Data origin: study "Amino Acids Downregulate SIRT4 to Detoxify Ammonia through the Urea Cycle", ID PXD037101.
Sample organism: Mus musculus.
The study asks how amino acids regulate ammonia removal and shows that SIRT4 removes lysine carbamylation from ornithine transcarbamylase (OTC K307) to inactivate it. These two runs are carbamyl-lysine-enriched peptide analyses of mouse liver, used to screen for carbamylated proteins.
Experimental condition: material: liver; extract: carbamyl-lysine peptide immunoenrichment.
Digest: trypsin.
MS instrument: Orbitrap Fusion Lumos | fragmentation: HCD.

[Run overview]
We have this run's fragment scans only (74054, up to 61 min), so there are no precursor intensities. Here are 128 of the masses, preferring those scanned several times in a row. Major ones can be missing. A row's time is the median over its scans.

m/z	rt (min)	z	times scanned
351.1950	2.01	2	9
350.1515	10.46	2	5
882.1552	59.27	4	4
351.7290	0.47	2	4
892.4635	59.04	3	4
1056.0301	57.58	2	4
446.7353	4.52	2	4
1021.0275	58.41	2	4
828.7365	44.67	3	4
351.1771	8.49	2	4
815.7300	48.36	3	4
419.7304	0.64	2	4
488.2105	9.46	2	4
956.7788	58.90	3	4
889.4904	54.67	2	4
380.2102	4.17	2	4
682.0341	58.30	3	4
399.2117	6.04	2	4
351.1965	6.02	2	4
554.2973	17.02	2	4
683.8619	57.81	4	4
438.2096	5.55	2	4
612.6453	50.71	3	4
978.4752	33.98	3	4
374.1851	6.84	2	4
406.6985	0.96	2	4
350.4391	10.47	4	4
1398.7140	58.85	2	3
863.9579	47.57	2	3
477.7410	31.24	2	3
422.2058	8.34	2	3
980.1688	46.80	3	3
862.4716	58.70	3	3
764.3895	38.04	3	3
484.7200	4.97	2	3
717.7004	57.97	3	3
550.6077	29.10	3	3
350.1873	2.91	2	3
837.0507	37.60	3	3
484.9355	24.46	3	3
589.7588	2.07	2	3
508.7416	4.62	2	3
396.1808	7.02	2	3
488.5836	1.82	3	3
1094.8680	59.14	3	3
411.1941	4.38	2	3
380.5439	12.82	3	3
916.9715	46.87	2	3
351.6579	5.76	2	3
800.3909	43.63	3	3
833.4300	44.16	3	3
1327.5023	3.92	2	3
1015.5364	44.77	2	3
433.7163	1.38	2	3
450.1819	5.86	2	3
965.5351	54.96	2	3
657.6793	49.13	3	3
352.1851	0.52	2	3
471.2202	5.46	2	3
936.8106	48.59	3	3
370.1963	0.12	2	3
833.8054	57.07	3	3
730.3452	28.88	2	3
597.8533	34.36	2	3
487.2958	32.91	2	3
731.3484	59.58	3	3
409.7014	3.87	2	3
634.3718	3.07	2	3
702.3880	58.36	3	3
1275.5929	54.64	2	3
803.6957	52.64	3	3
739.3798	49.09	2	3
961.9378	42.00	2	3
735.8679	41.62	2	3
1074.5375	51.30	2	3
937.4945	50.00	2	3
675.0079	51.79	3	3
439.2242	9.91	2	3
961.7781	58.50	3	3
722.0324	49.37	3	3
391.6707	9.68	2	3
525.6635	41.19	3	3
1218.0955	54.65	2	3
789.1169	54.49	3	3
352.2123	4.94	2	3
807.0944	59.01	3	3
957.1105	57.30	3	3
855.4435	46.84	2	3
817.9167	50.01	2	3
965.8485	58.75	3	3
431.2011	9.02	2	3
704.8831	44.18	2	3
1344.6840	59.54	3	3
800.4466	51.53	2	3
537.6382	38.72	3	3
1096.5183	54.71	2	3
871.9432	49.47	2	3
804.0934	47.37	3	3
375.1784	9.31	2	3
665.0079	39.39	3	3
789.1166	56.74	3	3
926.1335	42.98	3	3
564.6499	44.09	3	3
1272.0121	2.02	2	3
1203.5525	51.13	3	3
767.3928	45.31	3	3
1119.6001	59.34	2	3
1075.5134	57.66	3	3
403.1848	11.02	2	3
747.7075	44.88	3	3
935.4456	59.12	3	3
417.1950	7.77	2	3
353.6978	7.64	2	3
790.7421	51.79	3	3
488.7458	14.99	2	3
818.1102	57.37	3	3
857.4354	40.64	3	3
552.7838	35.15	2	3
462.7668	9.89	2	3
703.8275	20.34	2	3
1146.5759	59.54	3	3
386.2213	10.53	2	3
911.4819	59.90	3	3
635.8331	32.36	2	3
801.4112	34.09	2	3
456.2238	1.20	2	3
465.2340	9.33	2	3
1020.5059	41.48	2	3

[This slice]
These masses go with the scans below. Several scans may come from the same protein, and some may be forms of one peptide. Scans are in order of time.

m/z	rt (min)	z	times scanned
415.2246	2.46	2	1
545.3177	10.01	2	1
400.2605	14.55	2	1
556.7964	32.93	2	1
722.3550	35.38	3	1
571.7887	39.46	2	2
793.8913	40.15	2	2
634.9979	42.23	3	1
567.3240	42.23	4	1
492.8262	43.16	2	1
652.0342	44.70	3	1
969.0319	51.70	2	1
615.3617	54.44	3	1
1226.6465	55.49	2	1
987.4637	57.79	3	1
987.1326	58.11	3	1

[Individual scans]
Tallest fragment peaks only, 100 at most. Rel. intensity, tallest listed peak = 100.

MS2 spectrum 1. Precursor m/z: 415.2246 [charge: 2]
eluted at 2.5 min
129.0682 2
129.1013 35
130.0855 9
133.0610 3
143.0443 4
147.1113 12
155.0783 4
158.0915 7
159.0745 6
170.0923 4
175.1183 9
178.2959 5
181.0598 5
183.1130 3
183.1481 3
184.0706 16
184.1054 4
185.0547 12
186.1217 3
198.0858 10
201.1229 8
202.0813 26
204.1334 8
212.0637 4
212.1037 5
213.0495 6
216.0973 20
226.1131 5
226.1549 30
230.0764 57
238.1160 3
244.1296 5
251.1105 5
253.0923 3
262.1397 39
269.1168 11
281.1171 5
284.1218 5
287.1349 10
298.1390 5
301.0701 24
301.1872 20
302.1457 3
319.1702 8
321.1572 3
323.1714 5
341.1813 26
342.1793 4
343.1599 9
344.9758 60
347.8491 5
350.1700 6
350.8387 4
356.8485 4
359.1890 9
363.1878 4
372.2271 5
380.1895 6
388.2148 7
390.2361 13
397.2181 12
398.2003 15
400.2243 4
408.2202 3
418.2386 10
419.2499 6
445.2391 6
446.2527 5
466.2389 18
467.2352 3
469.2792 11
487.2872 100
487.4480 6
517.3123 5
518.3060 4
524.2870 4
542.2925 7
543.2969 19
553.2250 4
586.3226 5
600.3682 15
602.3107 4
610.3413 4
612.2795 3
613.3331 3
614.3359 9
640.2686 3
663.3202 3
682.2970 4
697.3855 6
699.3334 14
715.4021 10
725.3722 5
Peptide call: NDIPKDK
Chance of being right: 0.99
Other candidates: none
Source protein: Lactoylglutathione lyase (Glo1, Q9CPU0)
Peak assignments:
147.1113	y1
262.1397	y2
390.2361	y3
487.2872	y4
600.3682	y5
715.4021	y6
230.0764	b2
343.1599	b3
129.1013	y1-H2O
130.0855	y1-NH3
244.1296	y2-H2O
372.2271	y3-H2O
469.2792	y4-H2O
697.3855	y6-H2O
212.0637	b2-H2O
213.0495	b2-NH3
202.0813	a2
341.1813	int(PKD)

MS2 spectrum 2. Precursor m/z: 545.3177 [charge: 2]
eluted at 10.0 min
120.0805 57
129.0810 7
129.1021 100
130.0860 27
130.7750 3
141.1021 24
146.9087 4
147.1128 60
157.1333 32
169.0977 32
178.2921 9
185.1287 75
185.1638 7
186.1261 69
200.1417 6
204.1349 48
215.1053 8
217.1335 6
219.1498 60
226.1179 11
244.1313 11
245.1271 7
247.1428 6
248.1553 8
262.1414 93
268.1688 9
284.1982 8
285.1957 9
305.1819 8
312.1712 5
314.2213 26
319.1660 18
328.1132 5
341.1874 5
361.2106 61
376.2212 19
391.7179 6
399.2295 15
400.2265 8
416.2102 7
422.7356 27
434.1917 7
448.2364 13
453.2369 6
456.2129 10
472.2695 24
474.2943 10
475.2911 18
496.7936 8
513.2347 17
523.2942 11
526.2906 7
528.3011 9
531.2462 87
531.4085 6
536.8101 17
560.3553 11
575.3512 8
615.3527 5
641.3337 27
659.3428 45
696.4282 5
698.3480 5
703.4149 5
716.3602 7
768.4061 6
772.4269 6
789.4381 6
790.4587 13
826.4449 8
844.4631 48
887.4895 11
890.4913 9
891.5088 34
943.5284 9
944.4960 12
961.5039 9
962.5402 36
Peptide call: KATSQVVAGTK
Chance of being right: 0.90
Other candidates: none
Source protein: Kininogen-1 (Kng1, O08677)
Peak assignments:
147.1128	y1
305.1819	y3
376.2212	y4
475.2911	y5
789.4381	y8
890.4913	y9
200.1417	b2
615.3527	b6
943.5284	b10
472.2695	b10 2+
129.1021	y1-H2O
130.0860	y1-NH3
772.4269	y8-NH3
944.4960	y10-NH3
536.8101	p-NH3 2+

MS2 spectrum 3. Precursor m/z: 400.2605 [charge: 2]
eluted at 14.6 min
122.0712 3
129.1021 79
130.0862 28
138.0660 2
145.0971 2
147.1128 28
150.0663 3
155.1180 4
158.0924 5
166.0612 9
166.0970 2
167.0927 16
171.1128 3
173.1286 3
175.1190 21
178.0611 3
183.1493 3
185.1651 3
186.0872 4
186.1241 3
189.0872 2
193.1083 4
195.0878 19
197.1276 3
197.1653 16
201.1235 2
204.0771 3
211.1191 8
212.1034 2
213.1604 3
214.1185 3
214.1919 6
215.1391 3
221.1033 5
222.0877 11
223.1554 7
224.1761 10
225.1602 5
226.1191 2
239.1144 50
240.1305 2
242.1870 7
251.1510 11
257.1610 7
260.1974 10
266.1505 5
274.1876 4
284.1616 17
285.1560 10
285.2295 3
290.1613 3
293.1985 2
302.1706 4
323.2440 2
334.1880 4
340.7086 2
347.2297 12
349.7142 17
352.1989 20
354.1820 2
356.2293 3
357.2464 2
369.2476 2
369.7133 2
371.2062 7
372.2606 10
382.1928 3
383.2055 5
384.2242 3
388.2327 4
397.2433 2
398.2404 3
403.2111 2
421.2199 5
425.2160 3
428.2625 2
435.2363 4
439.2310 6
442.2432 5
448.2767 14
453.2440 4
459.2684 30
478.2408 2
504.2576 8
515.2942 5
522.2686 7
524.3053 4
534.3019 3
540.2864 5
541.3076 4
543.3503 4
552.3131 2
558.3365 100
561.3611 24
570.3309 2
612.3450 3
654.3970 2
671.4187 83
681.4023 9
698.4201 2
Peptide call: KLVANVR
Chance of being right: 0.99
Other candidates: none
Source protein: Long-chain fatty acid transport protein 5 (Slc27a5, Q4LDG0)
Peak assignments:
175.1190	y1
274.1876	y2
388.2327	y3
459.2684	y4
558.3365	y5
671.4187	y6
242.1870	b2
158.0924	y1-NH3
257.1610	y2-NH3
371.2062	y3-NH3
442.2432	y4-NH3
541.3076	y5-NH3
654.3970	y6-NH3
224.1761	b2-H2O
225.1602	b2-NH3
323.2440	b3-H2O
214.1919	a2
285.1560	int(VAN)
384.2242	int(VANV)
398.2404	int(LVAN)
Looks chimeric with: THLTSLK (2+), giving y1 147.1128, b2 239.1144, y2 260.1974, y3 347.2297, b3 352.1989, y4 448.2767, b4 453.2440, y5 561.3611, y6 698.4201

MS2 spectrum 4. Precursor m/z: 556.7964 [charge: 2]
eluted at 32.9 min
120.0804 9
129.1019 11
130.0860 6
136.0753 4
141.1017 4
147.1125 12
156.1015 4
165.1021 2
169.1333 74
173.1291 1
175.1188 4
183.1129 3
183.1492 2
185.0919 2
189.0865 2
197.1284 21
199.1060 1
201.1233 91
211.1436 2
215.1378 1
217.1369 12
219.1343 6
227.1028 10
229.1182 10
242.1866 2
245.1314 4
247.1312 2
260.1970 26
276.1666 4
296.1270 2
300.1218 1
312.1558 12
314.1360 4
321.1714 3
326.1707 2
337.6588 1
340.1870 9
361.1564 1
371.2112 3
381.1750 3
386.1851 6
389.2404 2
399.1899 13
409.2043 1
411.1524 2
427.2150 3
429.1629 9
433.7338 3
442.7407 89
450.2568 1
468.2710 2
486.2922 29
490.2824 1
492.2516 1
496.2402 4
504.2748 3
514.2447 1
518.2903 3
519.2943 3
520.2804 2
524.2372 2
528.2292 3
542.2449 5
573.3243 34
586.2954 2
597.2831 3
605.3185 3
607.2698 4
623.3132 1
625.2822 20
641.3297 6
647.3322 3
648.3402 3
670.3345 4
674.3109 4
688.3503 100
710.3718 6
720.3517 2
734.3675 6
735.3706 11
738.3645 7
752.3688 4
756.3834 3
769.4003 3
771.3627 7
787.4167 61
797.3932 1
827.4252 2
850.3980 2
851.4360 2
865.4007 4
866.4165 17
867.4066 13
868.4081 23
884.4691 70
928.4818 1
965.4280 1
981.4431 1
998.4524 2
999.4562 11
Peptide call: DIPVDSPELK
Chance of being right: 0.99
Other candidates: none
Source protein: Kininogen-1 (Kng1, O08677)
Peak assignments:
147.1125	y1
260.1970	y2
389.2404	y3
486.2922	y4
573.3243	y5
688.3503	y6
787.4167	y7
884.4691	y8
442.7407	y8 2+
229.1182	b2
326.1707	b3
129.1019	y1-H2O
130.0860	y1-NH3
242.1866	y2-H2O
670.3345	y6-H2O
433.7338	y8-H2O 2+
201.1233	a2
169.1333	int(PV-CO)
183.1492	int(IP-CO)
185.0919	int(SP)
197.1284	int(PV)
199.1060	int(PE-CO)
211.1436	int(IP)
227.1028	int(PE)
312.1558	int(PVD)
314.1360	int(SPE)
340.1870	int(PEL)
399.1899	int(PVDS)
429.1629	int(DSPE)
496.2402	int(PVDSP)
625.2822	int(PVDSPE)

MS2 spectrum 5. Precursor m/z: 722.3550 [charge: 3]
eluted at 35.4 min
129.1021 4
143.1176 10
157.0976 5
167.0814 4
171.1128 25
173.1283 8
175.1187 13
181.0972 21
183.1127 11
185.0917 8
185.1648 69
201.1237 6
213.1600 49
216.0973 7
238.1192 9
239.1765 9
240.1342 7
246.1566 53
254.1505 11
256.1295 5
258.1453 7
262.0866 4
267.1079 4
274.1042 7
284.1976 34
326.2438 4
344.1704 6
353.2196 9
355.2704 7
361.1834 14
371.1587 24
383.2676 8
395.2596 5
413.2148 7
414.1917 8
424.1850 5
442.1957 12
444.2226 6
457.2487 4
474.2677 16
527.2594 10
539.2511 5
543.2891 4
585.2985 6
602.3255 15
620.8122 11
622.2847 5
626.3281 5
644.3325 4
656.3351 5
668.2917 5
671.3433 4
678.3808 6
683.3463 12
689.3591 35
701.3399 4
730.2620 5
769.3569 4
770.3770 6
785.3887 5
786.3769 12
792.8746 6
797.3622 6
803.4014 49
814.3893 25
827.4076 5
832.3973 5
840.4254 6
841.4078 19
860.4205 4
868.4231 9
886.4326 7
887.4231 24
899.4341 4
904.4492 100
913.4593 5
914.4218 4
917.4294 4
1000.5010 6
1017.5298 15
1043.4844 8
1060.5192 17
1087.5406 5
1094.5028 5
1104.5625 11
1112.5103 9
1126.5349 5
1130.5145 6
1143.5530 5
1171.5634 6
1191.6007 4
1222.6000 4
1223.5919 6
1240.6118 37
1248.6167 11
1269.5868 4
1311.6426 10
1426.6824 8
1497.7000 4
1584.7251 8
Peptide call: VALVC(+57.02)TGSEGSSITNSQLDAR
Chance of being right: 0.99
Other candidates: none
Source protein: Long-chain fatty acid transport protein 5 (Slc27a5, Q4LDG0)
Peak assignments:
175.1187	y1
246.1566	y2
361.1834	y3
181.0972	y3 2+
474.2677	y4
602.3255	y5
689.3591	y6
803.4014	y7
904.4492	y8
1017.5298	y9
1104.5625	y10
1191.6007	y11
1248.6167	y12
171.1128	b2
284.1976	b3
383.2676	b4
543.2891	b5
917.4294	b9
585.2985	y5-NH3
671.3433	y6-H2O
785.3887	y7-H2O
786.3769	y7-NH3
886.4326	y8-H2O
887.4231	y8-NH3
1000.5010	y9-NH3
1087.5406	y10-NH3
626.3281	b6-H2O
683.3463	b7-H2O
770.3770	b8-H2O
899.4341	b9-H2O
1043.4844	b11-H2O
1130.5145	b12-H2O
143.1176	a2
355.2704	a4
173.1283	int(SI-CO)
183.1127	int(SI-H2O)
185.1648	int(LV-CO)
201.1237	int(SI)
213.1600	int(LV)
216.0973	int(TN)
262.0866	int(C(+57.02)T)
274.1042	int(GSE)

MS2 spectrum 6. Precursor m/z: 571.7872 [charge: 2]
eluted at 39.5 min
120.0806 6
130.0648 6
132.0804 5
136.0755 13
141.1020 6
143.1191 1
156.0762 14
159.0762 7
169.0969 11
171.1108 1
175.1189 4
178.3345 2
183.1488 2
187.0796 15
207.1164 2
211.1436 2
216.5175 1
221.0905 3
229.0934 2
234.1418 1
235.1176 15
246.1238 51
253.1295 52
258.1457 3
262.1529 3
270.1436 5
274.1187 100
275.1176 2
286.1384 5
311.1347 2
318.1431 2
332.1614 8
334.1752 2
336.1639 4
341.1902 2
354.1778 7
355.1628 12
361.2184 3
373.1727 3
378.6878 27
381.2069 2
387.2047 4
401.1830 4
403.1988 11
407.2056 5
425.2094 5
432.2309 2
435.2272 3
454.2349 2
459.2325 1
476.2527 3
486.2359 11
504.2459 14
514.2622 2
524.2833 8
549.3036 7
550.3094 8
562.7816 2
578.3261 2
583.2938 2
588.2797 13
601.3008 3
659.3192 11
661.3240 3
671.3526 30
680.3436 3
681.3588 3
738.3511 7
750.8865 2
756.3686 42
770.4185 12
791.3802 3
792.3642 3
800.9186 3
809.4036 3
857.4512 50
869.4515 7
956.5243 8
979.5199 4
Peptide call: SWLPAYATPH
Chance of being right: 0.99
Other candidates: none
Source protein: Long-chain fatty acid transport protein 5 (Slc27a5, Q4LDG0)
Peak assignments:
156.0762	y1
253.1295	y2
354.1778	y3
425.2094	y4
588.2797	y5
659.3192	y6
756.3686	y7
378.6878	y7 2+
869.4515	y8
435.2272	y8 2+
274.1187	b2
387.2047	b3
235.1176	y2-H2O
336.1639	y3-H2O
407.2056	y4-H2O
738.3511	y7-H2O
246.1238	a2
562.7816	p-H2O 2+
141.1020	int(PA-CO)
169.0969	int(PA)
183.1488	int(LP-CO)
211.1436	int(LP)
270.1436	int(ATP)
332.1614	int(PAY)
403.1988	int(PAYA)
504.2459	int(PAYAT)
601.3008	int(PAYATP)
136.0755	Imm-Y

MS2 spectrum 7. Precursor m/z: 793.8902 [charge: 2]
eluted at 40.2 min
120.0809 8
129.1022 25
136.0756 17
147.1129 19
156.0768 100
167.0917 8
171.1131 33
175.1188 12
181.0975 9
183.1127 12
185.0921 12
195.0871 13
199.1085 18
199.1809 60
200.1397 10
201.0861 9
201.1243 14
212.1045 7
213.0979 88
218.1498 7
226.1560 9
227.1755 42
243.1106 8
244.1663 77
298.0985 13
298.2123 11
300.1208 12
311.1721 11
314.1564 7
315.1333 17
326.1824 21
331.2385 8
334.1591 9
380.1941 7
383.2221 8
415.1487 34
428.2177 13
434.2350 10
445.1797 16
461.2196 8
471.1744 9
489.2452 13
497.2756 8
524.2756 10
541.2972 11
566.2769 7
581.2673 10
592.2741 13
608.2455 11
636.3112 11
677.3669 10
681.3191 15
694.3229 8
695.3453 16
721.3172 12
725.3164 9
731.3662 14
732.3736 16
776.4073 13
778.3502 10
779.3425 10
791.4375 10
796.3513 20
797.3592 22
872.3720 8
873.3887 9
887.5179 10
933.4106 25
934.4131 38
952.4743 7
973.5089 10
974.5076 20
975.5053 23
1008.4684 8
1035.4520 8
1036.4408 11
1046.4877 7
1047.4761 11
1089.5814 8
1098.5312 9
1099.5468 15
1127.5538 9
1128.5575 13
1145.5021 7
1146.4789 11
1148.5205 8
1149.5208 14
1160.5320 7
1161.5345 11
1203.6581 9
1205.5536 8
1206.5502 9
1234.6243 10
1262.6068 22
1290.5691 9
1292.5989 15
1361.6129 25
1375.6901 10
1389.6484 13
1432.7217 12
Peptide call: LLAENIHC(+57.02)FYLGH
Chance of being right: 0.99
Other candidates: none
Source protein: Long-chain fatty acid transport protein 5 (Slc27a5, Q4LDG0)
Peak assignments:
156.0768	y1
213.0979	y2
326.1824	y3
489.2452	y4
636.3112	y5
796.3513	y6
933.4106	y7
1046.4877	y8
1160.5320	y9
227.1755	b2
298.2123	b3
541.2972	b5
791.4375	b7
1098.5312	b9
195.0871	y2-H2O
524.2756	b5-NH3
199.1809	a2
120.0809	Imm-F
136.0756	Imm-Y

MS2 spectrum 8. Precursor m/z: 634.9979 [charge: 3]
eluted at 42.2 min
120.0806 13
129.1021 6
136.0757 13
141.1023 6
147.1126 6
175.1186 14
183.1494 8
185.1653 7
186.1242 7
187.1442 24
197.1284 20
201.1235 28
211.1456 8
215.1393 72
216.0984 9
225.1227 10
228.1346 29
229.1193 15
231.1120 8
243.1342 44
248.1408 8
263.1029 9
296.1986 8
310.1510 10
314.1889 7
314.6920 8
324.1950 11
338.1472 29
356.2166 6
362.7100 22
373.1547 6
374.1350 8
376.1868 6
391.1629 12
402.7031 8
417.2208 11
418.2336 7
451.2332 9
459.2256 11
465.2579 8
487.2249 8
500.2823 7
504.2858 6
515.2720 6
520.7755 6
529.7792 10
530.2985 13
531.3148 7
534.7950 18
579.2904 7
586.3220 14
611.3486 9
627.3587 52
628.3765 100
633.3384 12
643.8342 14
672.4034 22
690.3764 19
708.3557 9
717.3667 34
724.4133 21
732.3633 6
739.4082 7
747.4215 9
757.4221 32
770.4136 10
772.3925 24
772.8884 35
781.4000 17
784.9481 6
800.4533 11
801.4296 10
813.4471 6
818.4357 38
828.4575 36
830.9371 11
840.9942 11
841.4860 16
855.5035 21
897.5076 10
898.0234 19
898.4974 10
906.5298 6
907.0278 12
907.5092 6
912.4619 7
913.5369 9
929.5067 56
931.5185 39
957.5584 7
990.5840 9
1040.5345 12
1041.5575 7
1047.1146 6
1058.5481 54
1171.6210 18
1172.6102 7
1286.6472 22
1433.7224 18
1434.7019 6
Peptide call: ELVQFDIETAEPLRDK
Chance of being right: 0.99
Other candidates: none
Source protein: Long-chain fatty acid transport protein 5 (Slc27a5, Q4LDG0)
Peak assignments:
147.1126	y1
418.2336	y3
531.3148	y4
628.3765	y5
314.6920	y5 2+
757.4221	y6
828.4575	y7
929.5067	y8
465.2579	y8 2+
1058.5481	y9
529.7792	y9 2+
1171.6210	y10
586.3220	y10 2+
1286.6472	y11
643.8342	y11 2+
1433.7224	y12
717.3667	y12 2+
781.4000	y13 2+
830.9371	y14 2+
243.1342	b2
732.3633	b6
129.1021	y1-H2O
611.3486	y5-NH3
739.4082	y6-H2O
1040.5345	y9-H2O
520.7755	y9-H2O 2+
708.3557	y12-H2O 2+
772.3925	y13-H2O 2+
772.8884	y13-NH3 2+
225.1227	b2-H2O
324.1950	b3-H2O
215.1393	a2
183.1494	int(PL-CO)
201.1235	int(DI-CO)
211.1456	int(PL)
228.1346	int(VQ)
229.1193	int(DI)
263.1029	int(FD)
376.1868	int(FDI)
391.1629	int(QFD)
120.0806	Imm-F

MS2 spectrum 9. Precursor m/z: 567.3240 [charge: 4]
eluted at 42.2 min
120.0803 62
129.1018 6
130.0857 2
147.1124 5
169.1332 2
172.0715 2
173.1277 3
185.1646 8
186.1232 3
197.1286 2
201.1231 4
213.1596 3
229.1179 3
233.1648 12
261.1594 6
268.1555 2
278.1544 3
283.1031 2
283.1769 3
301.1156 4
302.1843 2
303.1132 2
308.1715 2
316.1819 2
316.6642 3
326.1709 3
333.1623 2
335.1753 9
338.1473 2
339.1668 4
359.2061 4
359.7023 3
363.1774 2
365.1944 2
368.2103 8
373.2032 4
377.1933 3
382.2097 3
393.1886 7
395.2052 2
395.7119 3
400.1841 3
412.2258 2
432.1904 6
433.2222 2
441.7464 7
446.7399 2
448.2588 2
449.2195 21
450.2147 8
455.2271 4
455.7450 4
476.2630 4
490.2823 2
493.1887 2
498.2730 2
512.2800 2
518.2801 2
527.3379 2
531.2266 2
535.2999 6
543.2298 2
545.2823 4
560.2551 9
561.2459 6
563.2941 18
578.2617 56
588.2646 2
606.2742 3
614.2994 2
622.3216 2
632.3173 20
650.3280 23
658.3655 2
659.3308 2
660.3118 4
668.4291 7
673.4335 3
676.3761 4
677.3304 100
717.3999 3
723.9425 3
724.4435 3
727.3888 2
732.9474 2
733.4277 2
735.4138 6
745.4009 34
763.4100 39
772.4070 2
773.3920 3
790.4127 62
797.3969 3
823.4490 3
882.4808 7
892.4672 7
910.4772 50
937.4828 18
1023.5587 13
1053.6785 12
Peptide call: QGFC(+57.02)IPVEPGKPGLLLTK(+57.02)VR
Chance of being right: 0.30
Other candidates: none
Source protein: Long-chain fatty acid transport protein 5 (Slc27a5, Q4LDG0), if the peptide is right
Peak assignments:
673.4335	y5
1053.6785	y9
527.3379	y9 2+
668.4291	y12 2+
732.9474	y13 2+
333.1623	b3
493.1887	b4
606.2742	b5
723.9425	y13-H2O 2+
724.4435	y13-NH3 2+
588.2646	b5-H2O
120.0803	Imm-F

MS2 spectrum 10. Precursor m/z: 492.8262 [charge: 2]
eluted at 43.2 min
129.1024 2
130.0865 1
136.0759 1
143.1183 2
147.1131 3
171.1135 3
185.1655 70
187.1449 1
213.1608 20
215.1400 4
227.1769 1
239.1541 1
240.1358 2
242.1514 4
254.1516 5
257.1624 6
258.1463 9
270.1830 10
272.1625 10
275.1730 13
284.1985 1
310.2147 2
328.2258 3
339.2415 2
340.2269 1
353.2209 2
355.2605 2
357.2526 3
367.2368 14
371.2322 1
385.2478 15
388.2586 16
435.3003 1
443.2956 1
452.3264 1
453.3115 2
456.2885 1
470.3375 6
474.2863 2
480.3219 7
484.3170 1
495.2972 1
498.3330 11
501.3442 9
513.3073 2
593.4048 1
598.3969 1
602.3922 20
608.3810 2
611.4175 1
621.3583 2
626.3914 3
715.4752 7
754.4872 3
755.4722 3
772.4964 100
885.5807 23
Peptide call: VLGLTLLQK
Chance of being right: 0.99
Other candidates: none
Source protein: Lactoylglutathione lyase (Glo1, Q9CPU0)
Peak assignments:
147.1131	y1
275.1730	y2
388.2586	y3
501.3442	y4
602.3922	y5
715.4752	y6
772.4964	y7
885.5807	y8
443.2956	y8 2+
213.1608	b2
270.1830	b3
484.3170	b5
129.1024	y1-H2O
130.0865	y1-NH3
257.1624	y2-H2O
258.1463	y2-NH3
371.2322	y3-NH3
754.4872	y7-H2O
755.4722	y7-NH3
185.1655	a2
143.1183	int(LG-CO)
171.1135	int(LG)
187.1449	int(LT-CO)
215.1400	int(LT)
227.1769	int(LL)
242.1514	int(LQ)
254.1516	int(GLT-H2O)
272.1625	int(GLT)
284.1985	int(LGL)
310.2147	int(LTL-H2O)
328.2258	int(LTL)
385.2478	int(LGLT)

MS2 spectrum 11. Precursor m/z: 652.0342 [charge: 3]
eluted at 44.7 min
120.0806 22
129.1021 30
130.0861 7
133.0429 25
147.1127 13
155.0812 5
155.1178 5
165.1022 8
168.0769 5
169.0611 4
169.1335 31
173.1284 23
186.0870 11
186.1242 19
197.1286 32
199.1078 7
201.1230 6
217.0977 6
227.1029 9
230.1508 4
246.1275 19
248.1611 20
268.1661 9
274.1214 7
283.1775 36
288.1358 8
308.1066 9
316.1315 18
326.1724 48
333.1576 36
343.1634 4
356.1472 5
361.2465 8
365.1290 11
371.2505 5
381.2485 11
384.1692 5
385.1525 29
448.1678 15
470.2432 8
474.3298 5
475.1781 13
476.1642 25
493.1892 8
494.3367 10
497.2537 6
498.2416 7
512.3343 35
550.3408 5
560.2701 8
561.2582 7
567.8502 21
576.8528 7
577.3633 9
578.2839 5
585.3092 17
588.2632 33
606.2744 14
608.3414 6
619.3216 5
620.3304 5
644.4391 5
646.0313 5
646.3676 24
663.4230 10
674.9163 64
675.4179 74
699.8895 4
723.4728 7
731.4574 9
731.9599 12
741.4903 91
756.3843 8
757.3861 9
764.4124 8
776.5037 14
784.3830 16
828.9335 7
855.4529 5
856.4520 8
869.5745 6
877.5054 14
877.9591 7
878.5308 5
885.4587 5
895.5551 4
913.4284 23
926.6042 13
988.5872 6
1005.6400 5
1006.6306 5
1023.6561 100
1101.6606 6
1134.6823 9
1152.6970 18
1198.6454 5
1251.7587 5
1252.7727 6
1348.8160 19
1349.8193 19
Peptide call: QGFC(+57.02)IPVEPGKPGLLLTK
Chance of being right: 0.99
Other candidates: none
Source protein: Long-chain fatty acid transport protein 5 (Slc27a5, Q4LDG0)
Peak assignments:
147.1127	y1
248.1611	y2
361.2465	y3
474.3298	y4
644.4391	y6
741.4903	y7
371.2505	y7 2+
869.5745	y8
926.6042	y9
1023.6561	y10
512.3343	y10 2+
1152.6970	y11
576.8528	y11 2+
1251.7587	y12
1348.8160	y13
674.9163	y13 2+
731.4574	y14 2+
186.0870	b2
333.1576	b3
493.1892	b4
606.2744	b5
129.1021	y1-H2O
130.0861	y1-NH3
230.1508	y2-H2O
723.4728	y7-H2O
1005.6400	y10-H2O
1006.6306	y10-NH3
1134.6823	y11-H2O
567.8502	y11-H2O 2+
168.0769	b2-H2O
169.0611	b2-NH3
316.1315	b3-NH3
475.1781	b4-H2O
476.1642	b4-NH3
588.2632	b5-H2O
784.3830	b7-H2O
913.4284	b8-H2O
646.0313	p-H2O 3+
646.3676	p-NH3 3+
155.0812	int(PG)
169.1335	int(PV-CO)
186.1242	int(GK)
197.1286	int(PV)
199.1078	int(EP-CO)
227.1029	int(EP)
246.1275	int(C(+57.02)I-CO)
268.1661	int(PGL)
274.1214	int(C(+57.02)I)
283.1775	int(PGK)
308.1066	int(FC(+57.02))
326.1724	int(PVE)
365.1290	int(GFC(+57.02))
381.2485	int(PGLL)
470.2432	int(C(+57.02)IPV)
494.3367	int(PGLLL)
608.3414	int(PVEPGK)
120.0806	Imm-F
133.0429	Imm-C(cam)
675.4179	y13 2+ M+1
731.9599	y14 2+ M+1
1252.7727	y12 M+1
1349.8193	y13 M+1

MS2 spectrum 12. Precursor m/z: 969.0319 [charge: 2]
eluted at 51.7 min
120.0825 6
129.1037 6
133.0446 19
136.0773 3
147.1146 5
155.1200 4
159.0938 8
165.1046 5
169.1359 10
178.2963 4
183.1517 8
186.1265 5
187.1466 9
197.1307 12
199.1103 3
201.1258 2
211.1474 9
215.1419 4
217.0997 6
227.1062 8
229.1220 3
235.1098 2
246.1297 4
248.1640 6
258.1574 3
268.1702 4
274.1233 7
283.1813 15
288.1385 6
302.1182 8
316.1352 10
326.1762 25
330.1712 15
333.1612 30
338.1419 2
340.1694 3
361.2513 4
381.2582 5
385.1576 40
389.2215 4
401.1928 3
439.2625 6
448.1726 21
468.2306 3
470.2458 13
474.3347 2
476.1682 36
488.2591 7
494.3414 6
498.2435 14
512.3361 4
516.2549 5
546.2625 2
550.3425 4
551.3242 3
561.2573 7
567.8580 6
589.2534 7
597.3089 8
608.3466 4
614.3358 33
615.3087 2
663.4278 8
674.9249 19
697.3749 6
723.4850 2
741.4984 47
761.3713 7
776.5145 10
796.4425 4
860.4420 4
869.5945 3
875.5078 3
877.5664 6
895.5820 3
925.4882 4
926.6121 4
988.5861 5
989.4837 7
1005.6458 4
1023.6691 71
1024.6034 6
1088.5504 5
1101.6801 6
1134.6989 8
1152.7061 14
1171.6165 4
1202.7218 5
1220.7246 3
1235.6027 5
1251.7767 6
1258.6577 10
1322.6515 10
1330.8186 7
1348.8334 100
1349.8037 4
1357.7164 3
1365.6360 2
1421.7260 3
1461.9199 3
Compared with scan 11, the neutral mass is about 17.03 Da lighter. Shared peaks include that scan's y8, y9, y10, y10 2+, y11, y12, y13 and y13 2+. Moved by the same mass: scan 11's b3 to 316.1352, b4 to 476.1682, b5 to 589.2534.
Peptide call: (-17.03)-QGFC(+57.02)IPVEPGKPGLLLTK
Chance of being right: 0.99
Other candidates: none
Source protein: Long-chain fatty acid transport protein 5 (Slc27a5, Q4LDG0)
Peak assignments:
147.1146	y1
248.1640	y2
361.2513	y3
474.3347	y4
741.4984	y7
869.5945	y8
926.6121	y9
1023.6691	y10
512.3361	y10 2+
1152.7061	y11
1251.7767	y12
1348.8334	y13
674.9249	y13 2+
1461.9199	y14
316.1352	b3
476.1682	b4
589.2534	b5
129.1037	y1-H2O
723.4850	y7-H2O
1005.6458	y10-H2O
1134.6989	y11-H2O
567.8580	y11-H2O 2+
1330.8186	y13-H2O
288.1385	a3
448.1726	a4
561.2573	a5
268.1702	int(PGL)
283.1813	int(PGK)
326.1762	int(PVE)
439.2625	int(IPVE)
470.2458	int(C(+57.02)IPV)
494.3414	int(PGLLL)
550.3425	int(PGKPGL)
608.3466	int(PVEPGK)
120.0825	Imm-F
133.0446	Imm-C(cam)

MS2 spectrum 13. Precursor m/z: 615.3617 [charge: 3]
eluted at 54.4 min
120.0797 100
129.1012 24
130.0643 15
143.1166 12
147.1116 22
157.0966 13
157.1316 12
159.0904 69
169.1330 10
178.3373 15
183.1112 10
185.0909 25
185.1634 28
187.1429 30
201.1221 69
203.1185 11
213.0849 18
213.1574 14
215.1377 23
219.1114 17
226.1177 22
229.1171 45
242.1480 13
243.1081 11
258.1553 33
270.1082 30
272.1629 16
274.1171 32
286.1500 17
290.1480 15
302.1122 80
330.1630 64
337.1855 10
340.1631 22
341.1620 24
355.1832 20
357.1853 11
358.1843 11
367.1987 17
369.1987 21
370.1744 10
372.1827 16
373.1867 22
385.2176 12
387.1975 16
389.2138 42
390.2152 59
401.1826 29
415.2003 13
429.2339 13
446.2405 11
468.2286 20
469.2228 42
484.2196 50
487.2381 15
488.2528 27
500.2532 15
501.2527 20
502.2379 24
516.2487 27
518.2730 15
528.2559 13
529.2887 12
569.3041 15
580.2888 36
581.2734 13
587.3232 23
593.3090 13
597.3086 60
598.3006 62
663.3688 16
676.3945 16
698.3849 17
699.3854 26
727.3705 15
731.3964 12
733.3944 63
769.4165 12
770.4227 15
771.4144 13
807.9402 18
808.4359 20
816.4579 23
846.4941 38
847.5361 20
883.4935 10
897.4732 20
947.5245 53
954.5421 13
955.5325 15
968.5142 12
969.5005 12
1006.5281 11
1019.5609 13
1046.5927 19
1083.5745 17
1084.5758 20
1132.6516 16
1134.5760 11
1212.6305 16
Peptide call: VLGLTLLQK(+57.02)LDFPAMK
Chance of being right: 0.40
Other candidates: none
Source protein: Lactoylglutathione lyase (Glo1, Q9CPU0), if the peptide is right
Peak assignments:
147.1116	y1
446.2405	y4
593.3090	y5
1006.5281	y8
1134.5760	y9
731.3964	y12 2+
816.4579	y14 2+
213.1574	b2
129.1012	y1-H2O
807.9402	y14-NH3 2+
185.1634	a2
120.0797	Imm-F
808.4359	y14-NH3 2+ M+1

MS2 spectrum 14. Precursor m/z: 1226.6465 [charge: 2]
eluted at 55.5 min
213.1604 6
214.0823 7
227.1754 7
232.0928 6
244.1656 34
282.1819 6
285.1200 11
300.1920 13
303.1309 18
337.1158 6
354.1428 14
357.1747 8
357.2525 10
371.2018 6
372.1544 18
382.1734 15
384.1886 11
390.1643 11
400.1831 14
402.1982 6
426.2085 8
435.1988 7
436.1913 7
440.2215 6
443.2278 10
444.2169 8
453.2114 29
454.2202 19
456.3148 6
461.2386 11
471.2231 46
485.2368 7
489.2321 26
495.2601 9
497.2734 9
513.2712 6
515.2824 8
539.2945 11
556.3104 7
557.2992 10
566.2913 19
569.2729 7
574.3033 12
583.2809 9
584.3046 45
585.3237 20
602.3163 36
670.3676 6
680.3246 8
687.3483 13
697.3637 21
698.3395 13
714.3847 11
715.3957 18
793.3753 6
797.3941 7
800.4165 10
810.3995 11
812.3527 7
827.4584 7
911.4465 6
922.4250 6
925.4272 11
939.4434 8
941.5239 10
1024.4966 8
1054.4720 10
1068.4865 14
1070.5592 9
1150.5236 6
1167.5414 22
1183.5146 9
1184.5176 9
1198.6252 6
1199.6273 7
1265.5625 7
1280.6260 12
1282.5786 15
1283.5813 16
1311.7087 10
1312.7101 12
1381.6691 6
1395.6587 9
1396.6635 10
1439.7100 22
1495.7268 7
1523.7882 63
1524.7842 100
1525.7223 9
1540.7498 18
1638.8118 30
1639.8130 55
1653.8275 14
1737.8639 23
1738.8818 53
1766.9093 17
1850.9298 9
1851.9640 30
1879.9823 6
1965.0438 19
Peptide call: SSGASVLIVDPDLQENLEEVLPK
Chance of being right: 0.99
Other candidates: none
Source protein: Long-chain fatty acid transport protein 5 (Slc27a5, Q4LDG0)
Peak assignments:
244.1656	y2
357.2525	y3
456.3148	y4
941.5239	y8
1070.5592	y9
1198.6252	y10
1311.7087	y11
1523.7882	y13
1638.8118	y14
1737.8639	y15
232.0928	b3
303.1309	b4
390.1643	b5
489.2321	b6
602.3163	b7
715.3957	b8
1738.8818	b17
697.3637	y6-NH3
214.0823	b3-H2O
285.1200	b4-H2O
372.1544	b5-H2O
471.2231	b6-H2O
584.3046	b7-H2O
1850.9298	b18-NH3
282.1819	int(SVL-H2O)
300.1920	int(SVL)
357.1747	int(DLQ)
485.2368	int(LQEN)
1199.6273	y10 M+1
1312.7101	y11 M+1
1524.7842	y13 M+1
1639.8130	y14 M+1

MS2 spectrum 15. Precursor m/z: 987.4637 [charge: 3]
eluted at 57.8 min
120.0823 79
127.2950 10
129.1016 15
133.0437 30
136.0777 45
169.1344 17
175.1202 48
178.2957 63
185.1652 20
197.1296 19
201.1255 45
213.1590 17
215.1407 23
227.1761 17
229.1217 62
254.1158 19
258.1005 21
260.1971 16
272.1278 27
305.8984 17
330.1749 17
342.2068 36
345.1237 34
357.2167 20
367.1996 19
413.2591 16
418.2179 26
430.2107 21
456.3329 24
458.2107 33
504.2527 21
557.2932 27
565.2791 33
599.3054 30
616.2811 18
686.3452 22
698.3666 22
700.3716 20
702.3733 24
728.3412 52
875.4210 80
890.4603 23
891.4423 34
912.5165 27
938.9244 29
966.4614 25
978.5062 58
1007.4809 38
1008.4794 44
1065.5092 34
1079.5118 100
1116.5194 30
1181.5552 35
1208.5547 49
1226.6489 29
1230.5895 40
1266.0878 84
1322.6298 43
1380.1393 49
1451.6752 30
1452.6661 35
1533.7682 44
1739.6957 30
Peptide call: VGDLYFNTGDVLTLDQEGFFYFQDR selected as M+1
Chance of being right: 0.85
Other candidates: none
Source protein: Long-chain fatty acid transport protein 5 (Slc27a5, Q4LDG0)
Peak assignments:
175.1202	y1
418.2179	y3
565.2791	y4
728.3412	y5
875.4210	y6
1079.5118	y8
1208.5547	y9
272.1278	b3
1181.5552	b11
254.1158	b3-H2O
367.1996	b4-H2O
129.1016	a2
458.2107	int(FFY)
120.0823	Imm-F
136.0777	Imm-Y

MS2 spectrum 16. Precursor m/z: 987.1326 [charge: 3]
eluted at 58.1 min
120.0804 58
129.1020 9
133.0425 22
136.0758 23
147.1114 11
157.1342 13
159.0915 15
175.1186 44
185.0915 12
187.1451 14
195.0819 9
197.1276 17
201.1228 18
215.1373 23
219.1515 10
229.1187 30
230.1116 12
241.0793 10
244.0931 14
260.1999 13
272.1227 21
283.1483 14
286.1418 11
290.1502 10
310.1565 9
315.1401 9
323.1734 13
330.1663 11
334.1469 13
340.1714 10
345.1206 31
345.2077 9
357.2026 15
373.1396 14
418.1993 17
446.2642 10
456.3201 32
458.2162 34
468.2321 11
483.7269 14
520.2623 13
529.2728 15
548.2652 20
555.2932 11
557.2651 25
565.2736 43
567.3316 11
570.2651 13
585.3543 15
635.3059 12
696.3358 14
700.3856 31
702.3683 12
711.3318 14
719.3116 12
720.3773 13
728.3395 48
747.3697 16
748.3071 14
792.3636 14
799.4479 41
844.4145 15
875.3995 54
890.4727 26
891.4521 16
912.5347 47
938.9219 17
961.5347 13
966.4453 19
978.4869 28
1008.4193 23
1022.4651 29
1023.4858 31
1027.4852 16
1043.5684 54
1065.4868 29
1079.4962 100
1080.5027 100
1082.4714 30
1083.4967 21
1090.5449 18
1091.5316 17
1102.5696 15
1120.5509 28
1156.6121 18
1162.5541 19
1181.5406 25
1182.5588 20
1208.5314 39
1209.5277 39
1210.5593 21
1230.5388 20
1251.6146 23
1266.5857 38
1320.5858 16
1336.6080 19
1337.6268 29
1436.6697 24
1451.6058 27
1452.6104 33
Peptide call: VGDLYFNTGDVLTLDQEGFFYFQDR
Chance of being right: 0.99
Other candidates: none
Source protein: Long-chain fatty acid transport protein 5 (Slc27a5, Q4LDG0)
Peak assignments:
175.1186	y1
290.1502	y2
418.1993	y3
565.2736	y4
728.3395	y5
875.3995	y6
1022.4651	y7
1079.4962	y8
1208.5314	y9
1336.6080	y10
1451.6058	y11
272.1227	b3
548.2652	b5
1082.4714	b10
1181.5406	b11
792.3636	b7-NH3
129.1020	a2
330.1663	int(TLD)
120.0804	Imm-F
136.0758	Imm-Y
1080.5027	y8 M+1
1209.5277	y9 M+1
1452.6104	y11 M+1
Looks chimeric with: ALVGTFMSALEMPGVSLTLMLVDEPVLK (3+), giving y1 147.1114, y5 585.3543, y6 700.3856, y7 799.4479, y8 912.5347, y9 1043.5684

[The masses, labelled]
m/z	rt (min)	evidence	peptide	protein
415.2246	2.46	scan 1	NDIPKDK	Glo1
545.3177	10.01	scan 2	KATSQVVAGTK	Kng1
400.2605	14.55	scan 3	KLVANVR	Slc27a5
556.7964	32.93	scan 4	DIPVDSPELK	Kng1
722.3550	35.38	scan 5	VALVC(+57.02)TGSEGSSITNSQLDAR	Slc27a5
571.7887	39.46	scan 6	SWLPAYATPH	Slc27a5
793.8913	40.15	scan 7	LLAENIHC(+57.02)FYLGH	Slc27a5
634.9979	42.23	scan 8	ELVQFDIETAEPLRDK	Slc27a5
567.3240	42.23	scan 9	QGFC(+57.02)IPVEPGKPGLLLTK(+57.02)VR (only a guess)	Slc27a5, if the peptide is right
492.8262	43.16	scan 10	VLGLTLLQK	Glo1
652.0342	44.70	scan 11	QGFC(+57.02)IPVEPGKPGLLLTK	Slc27a5
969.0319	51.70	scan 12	(-17.03)-QGFC(+57.02)IPVEPGKPGLLLTK	Slc27a5
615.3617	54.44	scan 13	VLGLTLLQK(+57.02)LDFPAMK (only a guess)	Glo1, if the peptide is right
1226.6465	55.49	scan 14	SSGASVLIVDPDLQENLEEVLPK	Slc27a5
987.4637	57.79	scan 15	VGDLYFNTGDVLTLDQEGFFYFQDR selected as M+1	Slc27a5
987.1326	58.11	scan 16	VGDLYFNTGDVLTLDQEGFFYFQDR	Slc27a5

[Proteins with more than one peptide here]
- Scans 1 and 10: 2 peptides of Lactoylglutathione lyase (Glo1, Q9CPU0). These scans cover residues 52-60 and 79-85 of its 184 residues. Scan 13 may belong here too.
- Scans 2 and 4: 2 peptides of Kininogen-1 (Kng1, O08677). These scans cover residues 269-278 and 305-315 of its 661 residues.
- Scans 3, 5, 6, 7, 8, 11, 12, 14, 15 and 16: 8 peptides of Long-chain fatty acid transport protein 5 (Slc27a5, Q4LDG0). These scans cover residues 130-150, 218-253, 464-497, 517-523, 525-549 and 617-626 of its 689 residues. Scan 9 may belong here too.